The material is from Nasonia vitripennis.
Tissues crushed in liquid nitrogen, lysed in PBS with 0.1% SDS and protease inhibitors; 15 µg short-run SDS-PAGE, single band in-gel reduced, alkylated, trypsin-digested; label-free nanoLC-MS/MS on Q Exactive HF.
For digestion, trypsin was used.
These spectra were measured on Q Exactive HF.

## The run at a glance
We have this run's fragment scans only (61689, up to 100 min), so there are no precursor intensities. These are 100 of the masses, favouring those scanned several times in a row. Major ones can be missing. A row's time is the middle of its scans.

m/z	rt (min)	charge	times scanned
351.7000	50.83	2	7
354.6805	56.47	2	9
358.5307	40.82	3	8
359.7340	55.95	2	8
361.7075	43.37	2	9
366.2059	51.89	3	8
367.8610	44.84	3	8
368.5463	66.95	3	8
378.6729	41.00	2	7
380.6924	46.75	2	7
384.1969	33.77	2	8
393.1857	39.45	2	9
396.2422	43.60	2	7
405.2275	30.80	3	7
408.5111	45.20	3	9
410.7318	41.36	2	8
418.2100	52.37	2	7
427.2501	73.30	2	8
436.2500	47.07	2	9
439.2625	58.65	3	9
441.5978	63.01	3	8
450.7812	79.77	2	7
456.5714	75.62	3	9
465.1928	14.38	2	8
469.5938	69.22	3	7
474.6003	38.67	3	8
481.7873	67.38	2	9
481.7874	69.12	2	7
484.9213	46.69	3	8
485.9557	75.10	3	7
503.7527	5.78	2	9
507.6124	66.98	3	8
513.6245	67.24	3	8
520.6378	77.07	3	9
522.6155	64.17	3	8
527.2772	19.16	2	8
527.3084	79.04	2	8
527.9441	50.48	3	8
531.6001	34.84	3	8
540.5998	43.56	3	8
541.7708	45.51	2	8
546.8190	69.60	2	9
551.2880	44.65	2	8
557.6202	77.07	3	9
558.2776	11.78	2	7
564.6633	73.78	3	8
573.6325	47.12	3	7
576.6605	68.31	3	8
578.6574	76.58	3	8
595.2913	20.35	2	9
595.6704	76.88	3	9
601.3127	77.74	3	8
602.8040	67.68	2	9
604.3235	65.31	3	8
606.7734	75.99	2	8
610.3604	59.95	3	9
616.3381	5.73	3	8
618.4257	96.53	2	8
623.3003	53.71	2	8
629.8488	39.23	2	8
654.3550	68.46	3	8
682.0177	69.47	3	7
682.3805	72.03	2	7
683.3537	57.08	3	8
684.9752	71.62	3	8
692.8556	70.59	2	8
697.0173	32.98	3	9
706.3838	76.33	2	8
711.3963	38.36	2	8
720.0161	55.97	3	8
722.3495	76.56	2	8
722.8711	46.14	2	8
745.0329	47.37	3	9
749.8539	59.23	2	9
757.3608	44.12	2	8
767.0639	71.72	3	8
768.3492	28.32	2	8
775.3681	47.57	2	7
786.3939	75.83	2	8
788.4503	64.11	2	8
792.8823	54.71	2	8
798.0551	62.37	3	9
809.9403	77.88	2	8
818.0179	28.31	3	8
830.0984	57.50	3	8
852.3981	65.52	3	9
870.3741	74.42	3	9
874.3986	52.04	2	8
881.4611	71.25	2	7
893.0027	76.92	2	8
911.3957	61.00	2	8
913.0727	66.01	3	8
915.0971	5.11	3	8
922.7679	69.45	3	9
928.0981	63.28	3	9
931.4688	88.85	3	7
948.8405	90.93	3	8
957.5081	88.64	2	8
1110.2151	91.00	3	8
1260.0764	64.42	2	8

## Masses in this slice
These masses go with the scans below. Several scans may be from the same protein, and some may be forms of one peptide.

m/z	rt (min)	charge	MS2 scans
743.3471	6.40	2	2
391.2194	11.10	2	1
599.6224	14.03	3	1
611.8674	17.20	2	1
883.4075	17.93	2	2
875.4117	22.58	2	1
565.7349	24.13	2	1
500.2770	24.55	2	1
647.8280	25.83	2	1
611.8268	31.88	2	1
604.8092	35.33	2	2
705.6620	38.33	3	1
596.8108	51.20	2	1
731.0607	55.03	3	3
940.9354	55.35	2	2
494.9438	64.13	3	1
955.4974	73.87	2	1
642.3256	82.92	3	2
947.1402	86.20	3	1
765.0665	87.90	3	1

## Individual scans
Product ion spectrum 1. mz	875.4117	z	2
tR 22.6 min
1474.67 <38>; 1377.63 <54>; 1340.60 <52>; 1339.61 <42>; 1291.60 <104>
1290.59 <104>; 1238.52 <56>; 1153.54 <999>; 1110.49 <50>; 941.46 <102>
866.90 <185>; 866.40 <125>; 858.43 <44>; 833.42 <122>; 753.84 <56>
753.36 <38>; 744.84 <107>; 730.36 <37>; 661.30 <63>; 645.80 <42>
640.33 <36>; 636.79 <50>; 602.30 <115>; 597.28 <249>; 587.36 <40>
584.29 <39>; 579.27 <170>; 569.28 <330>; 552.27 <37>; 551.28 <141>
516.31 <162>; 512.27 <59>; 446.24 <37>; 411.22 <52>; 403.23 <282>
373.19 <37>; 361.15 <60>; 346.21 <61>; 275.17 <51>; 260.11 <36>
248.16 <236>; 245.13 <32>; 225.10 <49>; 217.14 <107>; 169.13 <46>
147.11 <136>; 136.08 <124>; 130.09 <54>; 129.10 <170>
Annotation: 147.11 (y(1)), 248.16 (y(2)), 411.22 (y(3)), 512.27 (y(4)), 640.33 (y(5)), 941.46 (y(8)), 1153.54 (y(10)), 1290.59 (y(11)), 645.80 (y(11)(2+)), 1377.63 (y(12)), 753.36 (y(13)(2+)), 245.13 (b(2)), 373.19 (b(3)), 597.28 (b(5)), 1110.49 (b(10)), 1339.61 (b(12)), 129.10 (y(1)-H2O), 130.09 (y(1)-NH3), 636.79 (y(11)-H2O(2+)), 744.84 (y(13)-NH3(2+)), 579.27 (b(5)-H2O), 661.30 (b(12)-H2O(2+)), 217.14 (a(2)), 569.28 (a(5)), 866.40 (prec-H2O(2+)), 866.90 (prec-NH3(2+)), 225.10 (internal SH), 260.11 (internal MQ), 136.08 (imm Y), 1291.60 (y(11) M+1), 1340.60 (b(12) M+1)
Peptide: LMQSHPDTAEQTYTK
How sure: 0.99
Runners-up: none in contention

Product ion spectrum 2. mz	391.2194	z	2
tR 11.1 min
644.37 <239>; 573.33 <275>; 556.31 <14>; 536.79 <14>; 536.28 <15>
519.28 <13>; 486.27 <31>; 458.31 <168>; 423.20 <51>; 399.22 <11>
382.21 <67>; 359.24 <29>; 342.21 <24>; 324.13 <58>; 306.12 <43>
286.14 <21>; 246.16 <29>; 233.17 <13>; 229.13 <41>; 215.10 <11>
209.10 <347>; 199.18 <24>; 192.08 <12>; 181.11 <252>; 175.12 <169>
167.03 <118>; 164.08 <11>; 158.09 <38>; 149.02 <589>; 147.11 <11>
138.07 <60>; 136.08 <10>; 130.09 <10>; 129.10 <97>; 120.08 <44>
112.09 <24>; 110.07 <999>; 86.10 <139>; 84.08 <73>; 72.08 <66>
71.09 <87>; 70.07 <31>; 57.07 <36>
Annotation: 175.12 (y(1)), 246.16 (y(2)), 359.24 (y(3)), 458.31 (y(4)), 573.33 (y(5)), 644.37 (y(6)), 209.10 (b(2)), 324.13 (b(3)), 423.20 (b(4)), 536.28 (b(5)), 158.09 (y(1)-NH3), 229.13 (y(2)-NH3), 342.21 (y(3)-NH3), 556.31 (y(5)-NH3), 306.12 (b(3)-H2O), 181.11 (a(2)), 382.21 (prec-H2O(2+)), 215.10 (internal DV), 286.14 (internal ADV), 399.22 (internal ADVI), 72.08 (imm V), 86.10 (imm L/I), 110.07 (imm H), 112.09 (imm R-NH3)
Peptide: HADVIAR
How sure: 0.99
Runners-up: none in contention

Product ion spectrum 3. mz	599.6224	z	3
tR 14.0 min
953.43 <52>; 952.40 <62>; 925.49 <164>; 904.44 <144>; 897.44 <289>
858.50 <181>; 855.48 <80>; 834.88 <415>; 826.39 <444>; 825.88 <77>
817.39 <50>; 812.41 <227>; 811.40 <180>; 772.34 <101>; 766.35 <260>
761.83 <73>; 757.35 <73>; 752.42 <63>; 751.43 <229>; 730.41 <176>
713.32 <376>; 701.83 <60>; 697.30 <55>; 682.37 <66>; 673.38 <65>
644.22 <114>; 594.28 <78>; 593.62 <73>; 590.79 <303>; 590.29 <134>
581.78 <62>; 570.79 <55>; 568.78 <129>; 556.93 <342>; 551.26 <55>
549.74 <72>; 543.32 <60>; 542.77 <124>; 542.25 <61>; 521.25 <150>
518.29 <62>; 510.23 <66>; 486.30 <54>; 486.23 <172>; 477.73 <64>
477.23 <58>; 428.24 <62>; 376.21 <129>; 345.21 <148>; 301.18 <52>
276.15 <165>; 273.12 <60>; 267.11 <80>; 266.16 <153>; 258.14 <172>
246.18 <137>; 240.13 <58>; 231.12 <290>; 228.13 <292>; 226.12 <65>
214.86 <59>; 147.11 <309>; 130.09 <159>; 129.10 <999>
Annotation: 147.11 (y(1)), 276.15 (y(2)), 542.25 (y(4)), 713.32 (y(6)), 897.44 (y(8)), 570.79 (y(10)(2+)), 701.83 (y(12)(2+)), 766.35 (y(13)(2+)), 834.88 (y(14)(2+)), 556.93 (y(14)(3+)), 266.16 (b(2)), 510.23 (b(4)), 486.23 (b(8)(2+)), 542.77 (b(9)(2+)), 825.88 (b(14)(2+)), 129.10 (y(1)-H2O), 130.09 (y(1)-NH3), 258.14 (y(2)-H2O), 757.35 (y(13)-H2O(2+)), 477.23 (b(8)-H2O(2+)), 590.79 (b(10)-H2O(2+)), 593.62 (prec-H2O(3+)), 228.13 (internal IN), 267.11 (internal HE), 477.73 (b(8)-H2O(2+) M+1)
Peptide: KHEDFDKAINGHEEK
How sure: 0.99
Runners-up: none in contention

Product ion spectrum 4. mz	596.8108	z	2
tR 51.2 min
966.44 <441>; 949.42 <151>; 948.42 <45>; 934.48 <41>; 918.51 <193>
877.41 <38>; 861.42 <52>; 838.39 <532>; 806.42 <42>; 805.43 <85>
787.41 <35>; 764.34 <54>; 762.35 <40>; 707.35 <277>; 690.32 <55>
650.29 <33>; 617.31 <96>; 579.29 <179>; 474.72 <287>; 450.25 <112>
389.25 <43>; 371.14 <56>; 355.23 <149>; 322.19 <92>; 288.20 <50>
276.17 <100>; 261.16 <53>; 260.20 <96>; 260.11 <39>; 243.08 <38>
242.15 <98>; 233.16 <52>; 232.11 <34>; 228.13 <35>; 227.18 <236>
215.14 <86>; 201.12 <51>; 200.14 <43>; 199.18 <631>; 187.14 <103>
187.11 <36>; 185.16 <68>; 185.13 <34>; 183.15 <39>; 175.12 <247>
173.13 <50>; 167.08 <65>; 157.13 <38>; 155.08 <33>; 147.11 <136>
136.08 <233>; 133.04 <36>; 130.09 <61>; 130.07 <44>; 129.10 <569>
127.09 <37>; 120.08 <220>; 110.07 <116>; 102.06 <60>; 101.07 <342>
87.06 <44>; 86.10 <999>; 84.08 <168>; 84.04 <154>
Annotation: 175.12 (y(1)), 322.19 (y(2)), 450.25 (y(3)), 579.29 (y(4)), 707.35 (y(5)), 838.39 (y(6)), 966.44 (y(7)), 227.18 (b(2)), 355.23 (b(3)), 690.32 (y(5)-NH3), 949.42 (y(7)-NH3), 474.72 (y(7)-H2O(2+)), 199.18 (a(2)), 232.11 (internal QM-CO), 242.15 (internal LQ), 260.11 (internal QM), 84.04 (imm E-H2O), 86.10 (imm L/I), 101.07 (imm Q), 102.06 (imm E), 120.08 (imm F)
Peptide: LLQMQEQFR
How sure: 0.99
Runners-up: none in contention

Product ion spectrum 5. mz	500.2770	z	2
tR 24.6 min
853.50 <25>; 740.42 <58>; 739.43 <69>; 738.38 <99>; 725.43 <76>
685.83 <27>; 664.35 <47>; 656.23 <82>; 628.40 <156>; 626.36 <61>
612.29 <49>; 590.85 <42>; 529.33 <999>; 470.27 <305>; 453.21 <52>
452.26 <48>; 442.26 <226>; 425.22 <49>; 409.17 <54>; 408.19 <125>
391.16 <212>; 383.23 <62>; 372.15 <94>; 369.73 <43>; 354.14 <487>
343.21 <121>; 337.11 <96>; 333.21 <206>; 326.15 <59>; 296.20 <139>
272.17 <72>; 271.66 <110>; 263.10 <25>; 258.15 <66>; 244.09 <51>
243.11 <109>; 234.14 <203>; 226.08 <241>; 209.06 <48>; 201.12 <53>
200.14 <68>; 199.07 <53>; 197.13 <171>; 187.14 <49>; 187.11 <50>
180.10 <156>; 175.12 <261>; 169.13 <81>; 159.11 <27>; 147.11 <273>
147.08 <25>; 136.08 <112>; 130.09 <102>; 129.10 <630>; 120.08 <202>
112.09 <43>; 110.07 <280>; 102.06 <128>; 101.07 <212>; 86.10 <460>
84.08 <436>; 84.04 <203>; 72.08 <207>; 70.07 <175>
Annotation: 147.11 (y(1)), 234.14 (y(2)), 333.21 (y(3)), 529.33 (y(5)), 628.40 (y(6)), 244.09 (b(2)), 372.15 (b(3)), 129.10 (y(1)-H2O), 130.09 (y(1)-NH3), 739.43 (y(7)-NH3), 369.73 (y(7)-H2O(2+)), 226.08 (b(2)-H2O), 354.14 (b(3)-H2O), 453.21 (b(4)-H2O), 102.06 (a(1)), 296.20 (internal VPV), 383.23 (internal PVVS), 70.07 (imm P), 72.08 (imm V), 84.04 (imm E-H2O), 84.08 (imm K-NH3), 101.07 (imm Q)
Peptide: ENQVPVVSK
How sure: 0.99
Runners-up: none in contention

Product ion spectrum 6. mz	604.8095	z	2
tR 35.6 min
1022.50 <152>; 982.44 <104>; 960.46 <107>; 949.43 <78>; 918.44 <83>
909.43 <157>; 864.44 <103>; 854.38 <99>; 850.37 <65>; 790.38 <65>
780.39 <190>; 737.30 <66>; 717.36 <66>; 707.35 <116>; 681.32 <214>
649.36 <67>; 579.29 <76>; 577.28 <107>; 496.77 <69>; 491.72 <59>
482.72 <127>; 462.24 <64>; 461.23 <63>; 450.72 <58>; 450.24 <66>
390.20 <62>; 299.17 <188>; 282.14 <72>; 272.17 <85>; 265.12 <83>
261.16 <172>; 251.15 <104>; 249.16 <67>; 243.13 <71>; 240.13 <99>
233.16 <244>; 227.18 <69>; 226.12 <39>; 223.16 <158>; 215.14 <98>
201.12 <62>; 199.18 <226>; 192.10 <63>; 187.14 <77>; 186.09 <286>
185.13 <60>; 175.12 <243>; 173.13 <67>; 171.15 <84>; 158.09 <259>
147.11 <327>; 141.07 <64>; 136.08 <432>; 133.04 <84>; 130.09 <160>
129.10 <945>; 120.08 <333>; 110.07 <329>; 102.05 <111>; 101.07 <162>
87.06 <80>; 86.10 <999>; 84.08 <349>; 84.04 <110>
Relative to scan 4, the neutral mass is about 16.00 Da heavier. Recurring here: that scan's b(2), y(1), y(3), y(4) and y(5). Shifted by that mass: that scan's y(6) to 854.38, y(7) to 982.44.
Annotation: 175.12 (y(1)), 450.24 (y(3)), 579.29 (y(4)), 707.35 (y(5)), 854.38 (y(6)), 982.44 (y(7)), 491.72 (y(7)(2+)), 227.18 (b(2)), 158.09 (y(1)-NH3), 790.38 (y(6)-CH4SO), 918.44 (y(7)-CH4SO), 482.72 (y(7)-H2O(2+)), 199.18 (a(2)), 84.04 (imm E-H2O), 86.10 (imm L/I), 101.07 (imm Q), 102.05 (imm E), 120.08 (imm F)
Peptide: LLQM[Oxidation]QEQFR
How sure: 0.99
Runners-up: none in contention

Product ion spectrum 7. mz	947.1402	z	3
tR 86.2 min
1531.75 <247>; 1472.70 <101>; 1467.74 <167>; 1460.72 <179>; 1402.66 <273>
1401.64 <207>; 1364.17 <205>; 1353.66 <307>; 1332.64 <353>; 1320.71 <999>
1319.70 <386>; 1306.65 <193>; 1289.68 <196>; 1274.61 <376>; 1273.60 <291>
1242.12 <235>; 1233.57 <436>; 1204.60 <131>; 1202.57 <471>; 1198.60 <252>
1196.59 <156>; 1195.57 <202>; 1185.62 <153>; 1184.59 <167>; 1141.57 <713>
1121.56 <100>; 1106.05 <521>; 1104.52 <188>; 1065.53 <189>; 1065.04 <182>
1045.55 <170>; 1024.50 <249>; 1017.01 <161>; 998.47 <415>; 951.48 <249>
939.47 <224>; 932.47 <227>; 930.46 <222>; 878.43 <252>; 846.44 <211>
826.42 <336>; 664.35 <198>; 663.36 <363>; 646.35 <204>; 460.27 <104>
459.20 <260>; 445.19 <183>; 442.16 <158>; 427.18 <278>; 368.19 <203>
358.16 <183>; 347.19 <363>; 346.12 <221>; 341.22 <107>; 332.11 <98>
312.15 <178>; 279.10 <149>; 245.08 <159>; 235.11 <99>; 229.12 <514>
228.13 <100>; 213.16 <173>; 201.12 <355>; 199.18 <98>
Annotation: 347.19 (y(3)), 460.27 (y(4)), 646.35 (y(5)), 846.44 (y(7)), 1104.52 (y(9)), 1233.57 (y(10)), 1332.64 (y(11)), 1460.72 (y(12)), 1531.75 (y(13)), 1024.50 (y(17)(2+)), 1106.05 (y(18)(2+)), 1141.57 (y(19)(2+)), 229.12 (b(2)), 358.16 (b(3)), 445.19 (b(4)), 1195.57 (b(10)), 951.48 (y(16)-H2O(2+)), 427.18 (b(4)-H2O), 201.12 (a(2))
Peptide: LDESLAYQQFLAKVEEEEAWIAEK
How sure: 0.99
Runners-up: none in contention

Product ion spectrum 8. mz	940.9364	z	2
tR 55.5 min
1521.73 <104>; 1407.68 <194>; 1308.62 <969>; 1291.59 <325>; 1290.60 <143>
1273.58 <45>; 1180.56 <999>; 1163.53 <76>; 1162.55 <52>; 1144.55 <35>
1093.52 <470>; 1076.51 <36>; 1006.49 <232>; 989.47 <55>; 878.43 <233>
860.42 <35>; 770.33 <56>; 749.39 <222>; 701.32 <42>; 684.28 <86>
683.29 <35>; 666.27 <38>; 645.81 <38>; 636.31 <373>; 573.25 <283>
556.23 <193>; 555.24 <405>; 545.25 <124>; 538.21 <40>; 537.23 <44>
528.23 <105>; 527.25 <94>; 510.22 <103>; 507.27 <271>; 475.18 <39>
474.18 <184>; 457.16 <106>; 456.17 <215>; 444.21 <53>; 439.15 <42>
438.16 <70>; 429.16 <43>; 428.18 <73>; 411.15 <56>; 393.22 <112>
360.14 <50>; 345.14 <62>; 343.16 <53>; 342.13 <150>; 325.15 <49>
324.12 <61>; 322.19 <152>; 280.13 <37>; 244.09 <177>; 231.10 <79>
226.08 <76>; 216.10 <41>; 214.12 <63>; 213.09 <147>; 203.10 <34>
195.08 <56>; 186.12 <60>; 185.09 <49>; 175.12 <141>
Annotation: 175.12 (y(1)), 322.19 (y(2)), 393.22 (y(3)), 507.27 (y(4)), 636.31 (y(5)), 749.39 (y(6)), 878.43 (y(7)), 1006.49 (y(8)), 1093.52 (y(9)), 1180.56 (y(10)), 1308.62 (y(11)), 1407.68 (y(12)), 1521.73 (y(13)), 231.10 (b(2)), 360.14 (b(3)), 474.18 (b(4)), 573.25 (b(5)), 701.32 (b(6)), 860.42 (y(7)-H2O), 989.47 (y(8)-NH3), 1076.51 (y(9)-NH3), 1162.55 (y(10)-H2O), 1163.53 (y(10)-NH3), 1290.60 (y(11)-H2O), 1291.59 (y(11)-NH3), 645.81 (y(11)-H2O(2+)), 213.09 (b(2)-H2O), 342.13 (b(3)-H2O), 456.17 (b(4)-H2O), 457.16 (b(4)-NH3), 555.24 (b(5)-H2O), 683.29 (b(6)-H2O), 684.28 (b(6)-NH3), 770.33 (b(7)-H2O), 203.10 (a(2)), 545.25 (a(5)), 186.12 (internal NV-CO), 214.12 (internal NV), 216.10 (internal QS), 226.08 (internal EN-H2O), 244.09 (internal EN), 325.15 (internal ENV-H2O), 343.16 (internal ENV), 345.14 (internal TEN), 444.21 (internal TENV)
Peptide: ETENVQSSQEIENAFR
How sure: 0.99
Runners-up: none in contention

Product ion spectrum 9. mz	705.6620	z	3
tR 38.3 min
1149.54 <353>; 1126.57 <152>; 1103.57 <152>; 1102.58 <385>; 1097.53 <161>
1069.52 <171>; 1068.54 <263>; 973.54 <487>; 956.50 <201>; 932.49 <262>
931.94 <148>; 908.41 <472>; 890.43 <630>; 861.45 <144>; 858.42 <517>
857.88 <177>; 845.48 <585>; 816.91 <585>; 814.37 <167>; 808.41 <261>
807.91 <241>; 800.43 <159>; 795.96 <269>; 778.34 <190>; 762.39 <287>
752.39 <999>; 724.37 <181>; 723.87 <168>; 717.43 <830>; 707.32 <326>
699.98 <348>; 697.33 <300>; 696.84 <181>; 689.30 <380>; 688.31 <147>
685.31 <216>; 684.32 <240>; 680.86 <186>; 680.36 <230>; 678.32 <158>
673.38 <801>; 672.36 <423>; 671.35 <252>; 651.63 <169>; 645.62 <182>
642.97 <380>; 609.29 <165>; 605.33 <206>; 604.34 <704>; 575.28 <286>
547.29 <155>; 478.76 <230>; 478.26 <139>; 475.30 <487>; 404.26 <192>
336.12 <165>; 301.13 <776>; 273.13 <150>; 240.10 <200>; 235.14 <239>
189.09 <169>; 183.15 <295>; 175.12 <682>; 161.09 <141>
Annotation: 175.12 (y(1)), 404.26 (y(3)), 475.30 (y(4)), 604.34 (y(5)), 717.43 (y(6)), 845.48 (y(7)), 973.54 (y(8)), 1102.58 (y(9)), 680.36 (y(12)(2+)), 752.39 (y(14)(2+)), 816.91 (y(15)(2+)), 890.43 (y(16)(2+)), 642.97 (y(17)(3+)), 189.09 (b(2)), 336.12 (b(3)), 478.26 (y(8)-H2O(2+)), 478.76 (y(8)-NH3(2+)), 671.35 (y(12)-H2O(2+)), 807.91 (y(15)-H2O(2+)), 808.41 (y(15)-NH3(2+)), 161.09 (a(2)), 699.98 (prec-NH3(3+))
Peptide: TSM[Oxidation]M[Oxidation]EGSGSLEQQLEATKR
How sure: 0.99
Runners-up: none in contention

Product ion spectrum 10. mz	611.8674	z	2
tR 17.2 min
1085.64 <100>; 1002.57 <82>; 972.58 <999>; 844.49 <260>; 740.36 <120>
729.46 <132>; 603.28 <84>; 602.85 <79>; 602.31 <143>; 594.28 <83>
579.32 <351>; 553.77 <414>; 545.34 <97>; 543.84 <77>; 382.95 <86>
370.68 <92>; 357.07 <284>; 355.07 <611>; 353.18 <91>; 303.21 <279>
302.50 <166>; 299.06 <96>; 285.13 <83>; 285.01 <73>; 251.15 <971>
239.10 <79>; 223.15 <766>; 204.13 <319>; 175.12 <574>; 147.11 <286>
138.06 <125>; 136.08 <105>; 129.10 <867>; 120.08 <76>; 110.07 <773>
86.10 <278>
Annotation: 175.12 (y(1)), 303.21 (y(2)), 545.34 (y(4)), 729.46 (y(6)), 844.49 (y(7)), 972.58 (y(8)), 251.15 (b(2)), 223.15 (a(2)), 86.10 (imm L/I), 110.07 (imm H)
Peptide: HLKDALIEKR
How sure: 0.99
Runners-up: none in contention

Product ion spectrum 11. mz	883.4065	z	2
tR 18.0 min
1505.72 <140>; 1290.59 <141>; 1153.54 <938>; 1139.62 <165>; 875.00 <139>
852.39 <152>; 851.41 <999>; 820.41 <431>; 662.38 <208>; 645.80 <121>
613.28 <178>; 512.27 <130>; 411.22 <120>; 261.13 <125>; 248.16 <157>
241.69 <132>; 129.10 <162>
Relative to scan 1, this peptide measures about 15.99 Da heavier. Shared peaks include scan 1's y(2), y(3), y(4), y(10), y(11) and y(11)(2+). Shifted by that mass: that scan's b(2) to 261.13, b(5) to 613.28.
Annotation: 248.16 (y(2)), 411.22 (y(3)), 512.27 (y(4)), 1153.54 (y(10)), 1290.59 (y(11)), 645.80 (y(11)(2+)), 261.13 (b(2)), 613.28 (b(5)), 129.10 (y(1)-H2O), 851.41 (prec-CH4SO(2+))
Peptide: LM[Oxidation]QSHPDTAEQTYTK
How sure: 0.90
Runners-up: none in contention

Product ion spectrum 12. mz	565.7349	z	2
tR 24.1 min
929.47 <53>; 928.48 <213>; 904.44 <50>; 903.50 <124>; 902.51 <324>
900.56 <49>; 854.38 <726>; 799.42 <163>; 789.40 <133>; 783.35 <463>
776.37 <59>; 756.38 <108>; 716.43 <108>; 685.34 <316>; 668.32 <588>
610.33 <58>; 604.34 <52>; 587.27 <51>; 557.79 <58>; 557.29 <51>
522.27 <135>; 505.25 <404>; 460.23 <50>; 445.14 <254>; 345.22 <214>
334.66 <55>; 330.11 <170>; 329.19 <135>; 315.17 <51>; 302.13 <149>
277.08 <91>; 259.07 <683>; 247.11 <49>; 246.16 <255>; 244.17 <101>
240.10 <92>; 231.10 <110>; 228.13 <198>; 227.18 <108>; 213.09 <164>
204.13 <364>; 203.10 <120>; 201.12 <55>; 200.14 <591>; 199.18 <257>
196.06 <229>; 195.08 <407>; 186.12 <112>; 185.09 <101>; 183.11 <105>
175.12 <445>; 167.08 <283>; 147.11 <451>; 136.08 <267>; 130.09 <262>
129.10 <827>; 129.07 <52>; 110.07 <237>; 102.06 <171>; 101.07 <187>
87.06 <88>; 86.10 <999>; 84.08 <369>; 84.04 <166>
Annotation: 175.12 (y(1)), 246.16 (y(2)), 345.22 (y(3)), 505.25 (y(4)), 668.32 (y(5)), 334.66 (y(5)(2+)), 783.35 (y(6)), 854.38 (y(7)), 277.08 (b(2)), 213.09 (b(2)-CH4SO), 259.07 (b(2)-H2O), 330.11 (b(3)-H2O), 445.14 (b(4)-H2O), 102.06 (a(1)), 84.04 (imm E-H2O), 136.08 (imm Y)
Peptide: EM[Oxidation]ADYC[Carbamidomethyl]VAR
How sure: 0.99
Runners-up: none in contention
Probable co-eluting peptide: SGGGDAPQMPGR, 2+, precursor 565.26. Ions: 329.19 (y(3)), 460.23 (y(4)), 685.34 (y(6)), 756.38 (y(7))

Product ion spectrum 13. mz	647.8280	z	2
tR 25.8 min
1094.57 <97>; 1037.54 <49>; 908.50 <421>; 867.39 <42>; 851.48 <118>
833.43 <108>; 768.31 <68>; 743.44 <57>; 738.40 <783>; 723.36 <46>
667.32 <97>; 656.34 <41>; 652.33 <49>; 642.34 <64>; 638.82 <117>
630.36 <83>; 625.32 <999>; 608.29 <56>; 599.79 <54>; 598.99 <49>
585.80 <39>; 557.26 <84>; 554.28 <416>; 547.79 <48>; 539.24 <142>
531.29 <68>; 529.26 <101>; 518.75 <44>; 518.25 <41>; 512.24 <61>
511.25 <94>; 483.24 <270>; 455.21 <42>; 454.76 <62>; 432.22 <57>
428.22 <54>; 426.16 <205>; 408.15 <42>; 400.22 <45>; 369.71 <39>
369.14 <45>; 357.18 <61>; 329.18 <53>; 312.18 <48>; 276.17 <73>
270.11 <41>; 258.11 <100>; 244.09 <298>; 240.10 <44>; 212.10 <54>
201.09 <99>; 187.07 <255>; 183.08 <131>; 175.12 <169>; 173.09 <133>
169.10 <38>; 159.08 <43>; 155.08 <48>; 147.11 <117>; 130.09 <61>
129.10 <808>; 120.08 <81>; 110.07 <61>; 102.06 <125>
Annotation: 175.12 (y(1)), 312.18 (y(2)), 483.24 (y(4)), 554.28 (y(5)), 625.32 (y(6)), 738.40 (y(7)), 369.71 (y(7)(2+)), 851.48 (y(8)), 908.50 (y(9)), 454.76 (y(9)(2+)), 1037.54 (y(10)), 1094.57 (y(11)), 547.79 (y(11)(2+)), 201.09 (b(2)), 258.11 (b(3)), 557.26 (b(6)), 608.29 (y(6)-NH3), 183.08 (b(2)-H2O), 240.10 (b(3)-H2O), 369.14 (b(4)-H2O), 426.16 (b(5)-H2O), 539.24 (b(6)-H2O), 652.33 (b(7)-H2O), 102.06 (a(1)), 173.09 (a(2)), 529.26 (a(6)), 638.82 (prec-H2O(2+)), 159.08 (internal GE-CO), 187.07 (internal GE), 244.09 (internal GEG), 357.18 (internal GEGL), 110.07 (imm H)
Peptide: EAGEGLIAAGNHR
How sure: 0.99
Runners-up: none in contention

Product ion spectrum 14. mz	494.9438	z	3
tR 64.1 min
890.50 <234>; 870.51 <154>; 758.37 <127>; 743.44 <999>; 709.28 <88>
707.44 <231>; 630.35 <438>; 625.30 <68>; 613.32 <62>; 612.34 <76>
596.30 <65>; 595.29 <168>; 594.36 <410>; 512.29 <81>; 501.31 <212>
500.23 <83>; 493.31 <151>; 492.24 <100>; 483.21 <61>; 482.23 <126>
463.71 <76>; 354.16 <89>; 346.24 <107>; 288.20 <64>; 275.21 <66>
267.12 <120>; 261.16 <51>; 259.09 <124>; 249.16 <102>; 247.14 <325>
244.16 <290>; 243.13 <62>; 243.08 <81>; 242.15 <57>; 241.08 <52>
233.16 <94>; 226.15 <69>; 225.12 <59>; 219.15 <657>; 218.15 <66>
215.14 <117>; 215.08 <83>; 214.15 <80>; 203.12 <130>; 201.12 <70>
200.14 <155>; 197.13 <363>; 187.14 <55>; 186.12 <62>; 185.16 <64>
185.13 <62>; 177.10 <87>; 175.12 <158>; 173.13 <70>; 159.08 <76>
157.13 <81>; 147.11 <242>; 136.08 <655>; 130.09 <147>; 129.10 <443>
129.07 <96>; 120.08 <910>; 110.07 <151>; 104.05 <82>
Annotation: 147.11 (y(1)), 275.21 (y(2)), 346.24 (y(3)), 493.31 (y(4)), 594.36 (y(5)), 707.44 (y(6)), 870.51 (y(7)), 242.15 (b(2)), 500.23 (b(4)), 613.32 (b(5)), 129.10 (y(1)-H2O), 130.09 (y(1)-NH3), 612.34 (y(10)-H2O(2+)), 225.12 (b(2)-NH3), 354.16 (b(3)-NH3), 482.23 (b(4)-H2O), 483.21 (b(4)-NH3), 758.37 (b(6)-H2O), 214.15 (a(2)), 120.08 (imm F), 136.08 (imm Y)
Peptide: QIEELYLTFAKK
How sure: 0.99
Runners-up: none in contention
Probable co-eluting peptide: VFLENVIR, 2+, precursor 495.29. Ions: 175.12 (y(1)), 247.14 (b(2)), 288.20 (y(2)), 501.31 (y(4)), 630.35 (y(5)), 743.44 (y(6)), 890.50 (y(7))

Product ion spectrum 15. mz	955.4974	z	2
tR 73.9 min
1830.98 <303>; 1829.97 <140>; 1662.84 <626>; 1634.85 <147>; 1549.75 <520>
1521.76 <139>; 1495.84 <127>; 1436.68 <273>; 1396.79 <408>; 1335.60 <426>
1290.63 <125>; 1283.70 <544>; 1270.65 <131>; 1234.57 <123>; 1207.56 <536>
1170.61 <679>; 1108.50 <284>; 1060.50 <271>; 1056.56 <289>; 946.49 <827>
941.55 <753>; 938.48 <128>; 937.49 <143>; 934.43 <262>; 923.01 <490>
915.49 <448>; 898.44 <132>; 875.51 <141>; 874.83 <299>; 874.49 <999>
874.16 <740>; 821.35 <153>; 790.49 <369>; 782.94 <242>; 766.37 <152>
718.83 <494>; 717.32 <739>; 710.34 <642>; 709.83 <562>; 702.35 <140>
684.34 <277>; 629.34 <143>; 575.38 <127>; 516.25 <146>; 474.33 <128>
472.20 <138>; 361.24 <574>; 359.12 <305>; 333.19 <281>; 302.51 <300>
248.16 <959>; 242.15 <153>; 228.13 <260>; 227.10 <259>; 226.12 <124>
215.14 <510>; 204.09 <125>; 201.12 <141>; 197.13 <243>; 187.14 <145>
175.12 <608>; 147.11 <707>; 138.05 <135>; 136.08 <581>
Annotation: 147.11 (y(1)), 248.16 (y(2)), 361.24 (y(3)), 474.33 (y(4)), 575.38 (y(5)), 782.94 (y(14)(2+)), 821.35 (b(7)), 934.43 (b(8)), 1108.50 (b(10)), 1207.56 (b(11)), 1335.60 (b(12)), 1436.68 (b(13)), 718.83 (b(13)(2+)), 1549.75 (b(14)), 1662.84 (b(15)), 709.83 (b(13)-H2O(2+)), 710.34 (b(13)-NH3(2+)), 766.37 (b(14)-H2O(2+)), 1521.76 (a(14)), 1634.85 (a(15)), 946.49 (prec-H2O(2+))
Peptide: SEEFGRDLSSVQTLLTK
How sure: 0.99
Runners-up: none in contention

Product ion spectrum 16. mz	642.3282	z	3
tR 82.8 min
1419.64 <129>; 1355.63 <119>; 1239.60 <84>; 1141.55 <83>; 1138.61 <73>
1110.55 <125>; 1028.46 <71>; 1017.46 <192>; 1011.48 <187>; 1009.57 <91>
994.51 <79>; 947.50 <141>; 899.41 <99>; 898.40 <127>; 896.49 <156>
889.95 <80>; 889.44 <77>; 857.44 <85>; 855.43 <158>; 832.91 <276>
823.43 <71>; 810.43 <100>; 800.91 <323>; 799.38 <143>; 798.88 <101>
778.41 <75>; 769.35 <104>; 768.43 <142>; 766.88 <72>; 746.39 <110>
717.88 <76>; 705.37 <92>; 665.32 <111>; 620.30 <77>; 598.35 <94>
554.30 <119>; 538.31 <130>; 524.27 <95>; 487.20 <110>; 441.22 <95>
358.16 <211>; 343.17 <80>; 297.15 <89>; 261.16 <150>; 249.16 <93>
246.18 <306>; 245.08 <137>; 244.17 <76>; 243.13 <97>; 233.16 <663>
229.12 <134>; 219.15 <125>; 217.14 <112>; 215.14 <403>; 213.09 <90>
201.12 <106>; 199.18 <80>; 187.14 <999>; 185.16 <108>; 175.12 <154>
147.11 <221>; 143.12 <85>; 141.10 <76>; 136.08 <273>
Annotation: 147.11 (y(1)), 246.18 (y(2)), 524.27 (y(4)), 832.91 (y(13)(2+)), 889.44 (y(14)(2+)), 261.16 (b(2)), 994.51 (b(8)), 800.91 (y(13)-CH4SO(2+)), 233.16 (a(2)), 343.17 (internal ADR), 799.38 (internal PFFFM[Oxidation]I), 136.08 (imm Y)
Peptide: FLADRPFFFM[Oxidation]IYDVK
How sure: 0.85
Runners-up: TLIDELEVIEGM[Oxidation]KFDR isolated at M+1 (prob. 0.05)
More than one peptide fits the precursor and some of the fragments.

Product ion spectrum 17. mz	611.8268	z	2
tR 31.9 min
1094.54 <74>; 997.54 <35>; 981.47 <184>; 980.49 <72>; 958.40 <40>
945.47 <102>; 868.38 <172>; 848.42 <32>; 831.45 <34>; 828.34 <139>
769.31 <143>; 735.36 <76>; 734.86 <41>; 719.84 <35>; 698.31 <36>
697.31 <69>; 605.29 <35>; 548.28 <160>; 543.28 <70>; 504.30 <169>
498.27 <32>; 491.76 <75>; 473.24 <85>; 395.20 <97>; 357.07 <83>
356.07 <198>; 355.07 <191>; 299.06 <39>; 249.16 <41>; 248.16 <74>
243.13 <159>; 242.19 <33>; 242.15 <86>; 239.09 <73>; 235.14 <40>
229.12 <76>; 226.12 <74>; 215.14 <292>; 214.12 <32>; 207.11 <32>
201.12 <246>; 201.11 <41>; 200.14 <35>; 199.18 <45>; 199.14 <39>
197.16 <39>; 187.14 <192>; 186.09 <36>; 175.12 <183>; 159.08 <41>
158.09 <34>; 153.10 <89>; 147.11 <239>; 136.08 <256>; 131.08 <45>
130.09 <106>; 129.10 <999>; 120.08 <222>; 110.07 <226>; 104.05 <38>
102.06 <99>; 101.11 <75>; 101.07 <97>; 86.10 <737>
Annotation: 175.12 (y(1)), 395.20 (y(3)), 769.31 (y(7)), 868.38 (y(8)), 1094.54 (y(10)), 242.19 (b(2)), 158.09 (y(1)-NH3), 101.11 (a(1)), 86.10 (imm L/I), 136.08 (imm Y)
Peptide: KLLVGSDDYGR
How sure: 0.99
Runners-up: none in contention

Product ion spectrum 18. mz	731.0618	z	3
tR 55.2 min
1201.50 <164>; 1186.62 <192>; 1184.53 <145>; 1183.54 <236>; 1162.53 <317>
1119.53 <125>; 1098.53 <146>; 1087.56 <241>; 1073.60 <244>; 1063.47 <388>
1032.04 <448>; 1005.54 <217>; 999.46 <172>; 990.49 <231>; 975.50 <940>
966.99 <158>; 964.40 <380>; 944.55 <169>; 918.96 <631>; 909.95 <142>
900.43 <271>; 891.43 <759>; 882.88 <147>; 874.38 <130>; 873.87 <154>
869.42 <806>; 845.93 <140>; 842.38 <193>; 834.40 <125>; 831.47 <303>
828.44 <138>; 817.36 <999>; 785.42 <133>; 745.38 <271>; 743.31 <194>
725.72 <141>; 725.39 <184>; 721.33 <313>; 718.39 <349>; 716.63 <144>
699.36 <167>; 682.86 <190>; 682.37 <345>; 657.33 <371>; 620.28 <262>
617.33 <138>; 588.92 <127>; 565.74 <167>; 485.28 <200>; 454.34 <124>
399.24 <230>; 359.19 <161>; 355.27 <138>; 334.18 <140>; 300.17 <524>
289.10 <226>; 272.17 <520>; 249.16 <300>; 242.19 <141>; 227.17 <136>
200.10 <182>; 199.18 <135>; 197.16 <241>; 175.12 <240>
Annotation: 682.37 (y(12)(2+)), 869.42 (y(16)(2+)), 918.96 (y(17)(2+)), 975.50 (y(18)(2+)), 1032.04 (y(19)(2+)), 242.19 (b(2)), 355.27 (b(3)), 454.34 (b(4)), 828.44 (b(8)), 909.95 (y(17)-H2O(2+)), 966.99 (y(18)-NH3(2+)), 1186.62 (b(11)-H2O), 725.39 (prec-NH3(3+))
Peptide: KLLVGSDDYGRDLTGVQNLK
How sure: 0.90
Runners-up: none in contention
Probable co-eluting peptide: KQEIISVSSDVLFSNGKPDK, 3+, precursor 731.06. Ions: 359.19 (y(3)), 745.38 (y(7)), 1005.54 (y(9)), 1087.56 (b(10))

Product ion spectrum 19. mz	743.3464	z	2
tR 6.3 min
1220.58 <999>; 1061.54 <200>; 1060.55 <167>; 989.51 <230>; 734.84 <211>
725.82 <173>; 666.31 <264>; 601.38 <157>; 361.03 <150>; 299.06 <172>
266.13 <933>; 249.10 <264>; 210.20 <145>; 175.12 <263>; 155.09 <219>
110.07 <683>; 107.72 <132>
Annotation: 175.12 (y(1)), 601.38 (y(5)), 989.51 (y(9)), 1060.55 (y(10)), 1220.58 (y(11)), 266.13 (b(2)), 666.31 (y(12)-NH3(2+)), 249.10 (b(2)-NH3), 734.84 (prec-NH3(2+)), 110.07 (imm H), 1061.54 (y(10) M+1)
Peptide: HQC[Carbamidomethyl]AGSEDAVQKR
How sure: 0.90
Runners-up: none in contention

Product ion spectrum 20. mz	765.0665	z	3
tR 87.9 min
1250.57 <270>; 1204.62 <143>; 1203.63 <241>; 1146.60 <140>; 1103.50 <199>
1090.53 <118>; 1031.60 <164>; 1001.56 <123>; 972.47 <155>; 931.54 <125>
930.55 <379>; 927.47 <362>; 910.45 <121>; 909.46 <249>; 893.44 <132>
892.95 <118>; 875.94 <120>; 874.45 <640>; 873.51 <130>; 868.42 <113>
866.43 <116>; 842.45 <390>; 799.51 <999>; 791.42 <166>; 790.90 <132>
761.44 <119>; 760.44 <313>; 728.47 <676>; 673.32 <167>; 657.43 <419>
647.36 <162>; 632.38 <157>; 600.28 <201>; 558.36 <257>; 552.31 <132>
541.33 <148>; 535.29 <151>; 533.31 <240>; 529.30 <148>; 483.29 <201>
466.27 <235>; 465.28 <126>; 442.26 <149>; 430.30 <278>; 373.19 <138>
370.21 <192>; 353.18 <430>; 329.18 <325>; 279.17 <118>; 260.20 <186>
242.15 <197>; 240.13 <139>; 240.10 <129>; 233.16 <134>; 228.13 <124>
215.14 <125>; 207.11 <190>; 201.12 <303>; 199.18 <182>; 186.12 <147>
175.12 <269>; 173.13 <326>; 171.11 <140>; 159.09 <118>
Annotation: 260.20 (y(2)), 430.30 (y(4)), 558.36 (y(5)), 657.43 (y(6)), 728.47 (y(7)), 799.51 (y(8)), 930.55 (y(9)), 1031.60 (y(10)), 1146.60 (y(11)), 1203.63 (y(12)), 370.21 (b(3)), 483.29 (b(4)), 927.47 (b(8)), 1090.53 (b(9)), 541.33 (y(5)-NH3), 240.10 (b(2)-NH3), 353.18 (b(3)-NH3), 465.28 (b(4)-H2O), 466.27 (b(4)-NH3), 552.31 (b(5)-H2O), 909.46 (b(8)-H2O), 910.45 (b(8)-NH3), 171.11 (internal AV), 173.13 (internal LS-CO), 201.12 (internal LS), 228.13 (internal VQ), 242.15 (internal QL), 442.26 (internal QLLS)
Peptide: QQLLSLEDYGDTMAAVQGLLK
How sure: 0.99
Runners-up: none in contention

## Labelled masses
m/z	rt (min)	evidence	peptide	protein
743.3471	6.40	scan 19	HQC[Carbamidomethyl]AGSEDAVQKR	Spectrin alpha chain (A0A7M7QRC4)
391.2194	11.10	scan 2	HADVIAR	Spectrin alpha chain (A0A7M7QRC4)
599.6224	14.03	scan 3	KHEDFDKAINGHEEK	Spectrin alpha chain (A0A7M7QRC4)
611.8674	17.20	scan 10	HLKDALIEKR	Spectrin alpha chain (A0A7M7QRC4)
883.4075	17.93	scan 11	LM[Oxidation]QSHPDTAEQTYTK	Spectrin alpha chain (A0A7M7QRC4)
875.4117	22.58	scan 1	LMQSHPDTAEQTYTK	Spectrin alpha chain (A0A7M7QRC4)
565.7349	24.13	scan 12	EM[Oxidation]ADYC[Carbamidomethyl]VAR	Spectrin alpha chain (A0A7M7QRC4)
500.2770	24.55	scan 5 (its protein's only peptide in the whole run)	ENQVPVVSK	Translocating chain-associated membrane protein (A0A7M7GBN3) (rests on one peptide)
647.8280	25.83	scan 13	EAGEGLIAAGNHR	Spectrin alpha chain (A0A7M7QRC4)
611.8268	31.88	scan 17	KLLVGSDDYGR	Spectrin alpha chain (A0A7M7QRC4)
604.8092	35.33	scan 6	LLQM[Oxidation]QEQFR	Spectrin alpha chain (A0A7M7QRC4)
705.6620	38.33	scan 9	TSM[Oxidation]M[Oxidation]EGSGSLEQQLEATKR	Spectrin alpha chain (A0A7M7QRC4)
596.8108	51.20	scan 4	LLQMQEQFR	Spectrin alpha chain (A0A7M7QRC4)
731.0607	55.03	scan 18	KLLVGSDDYGRDLTGVQNLK	Spectrin alpha chain (A0A7M7QRC4)
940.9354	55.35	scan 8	ETENVQSSQEIENAFR	Spectrin alpha chain (A0A7M7QRC4)
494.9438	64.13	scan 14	QIEELYLTFAKK	Spectrin alpha chain (A0A7M7QRC4)
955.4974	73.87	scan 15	SEEFGRDLSSVQTLLTK	Spectrin alpha chain (A0A7M7QRC4)
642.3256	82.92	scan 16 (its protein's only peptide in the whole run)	FLADRPFFFM[Oxidation]IYDVK	Serpin domain-containing protein (A0A7M7H0H9) (rests on one peptide)
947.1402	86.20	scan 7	LDESLAYQQFLAKVEEEEAWIAEK	Spectrin alpha chain (A0A7M7QRC4)
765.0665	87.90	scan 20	QQLLSLEDYGDTMAAVQGLLK	Spectrin alpha chain (A0A7M7QRC4)

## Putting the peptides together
- Scans 1, 2, 3, 4, 6, 7, 8, 9, 10, 11, 12, 13, 14, 15, 17, 18, 19 and 20: 16 peptides of Spectrin alpha chain (A0A7M7QRC4). These scans cover residues 1251-1265, 1440-1454, 1489-1498, 1574-1586, 1738-1757, 1820-1864, 1885-1897, 1955-1971, 2012-2018, 2033-2053, 2180-2198, 2347-2362 and 2384-2392 of its 2421 residues.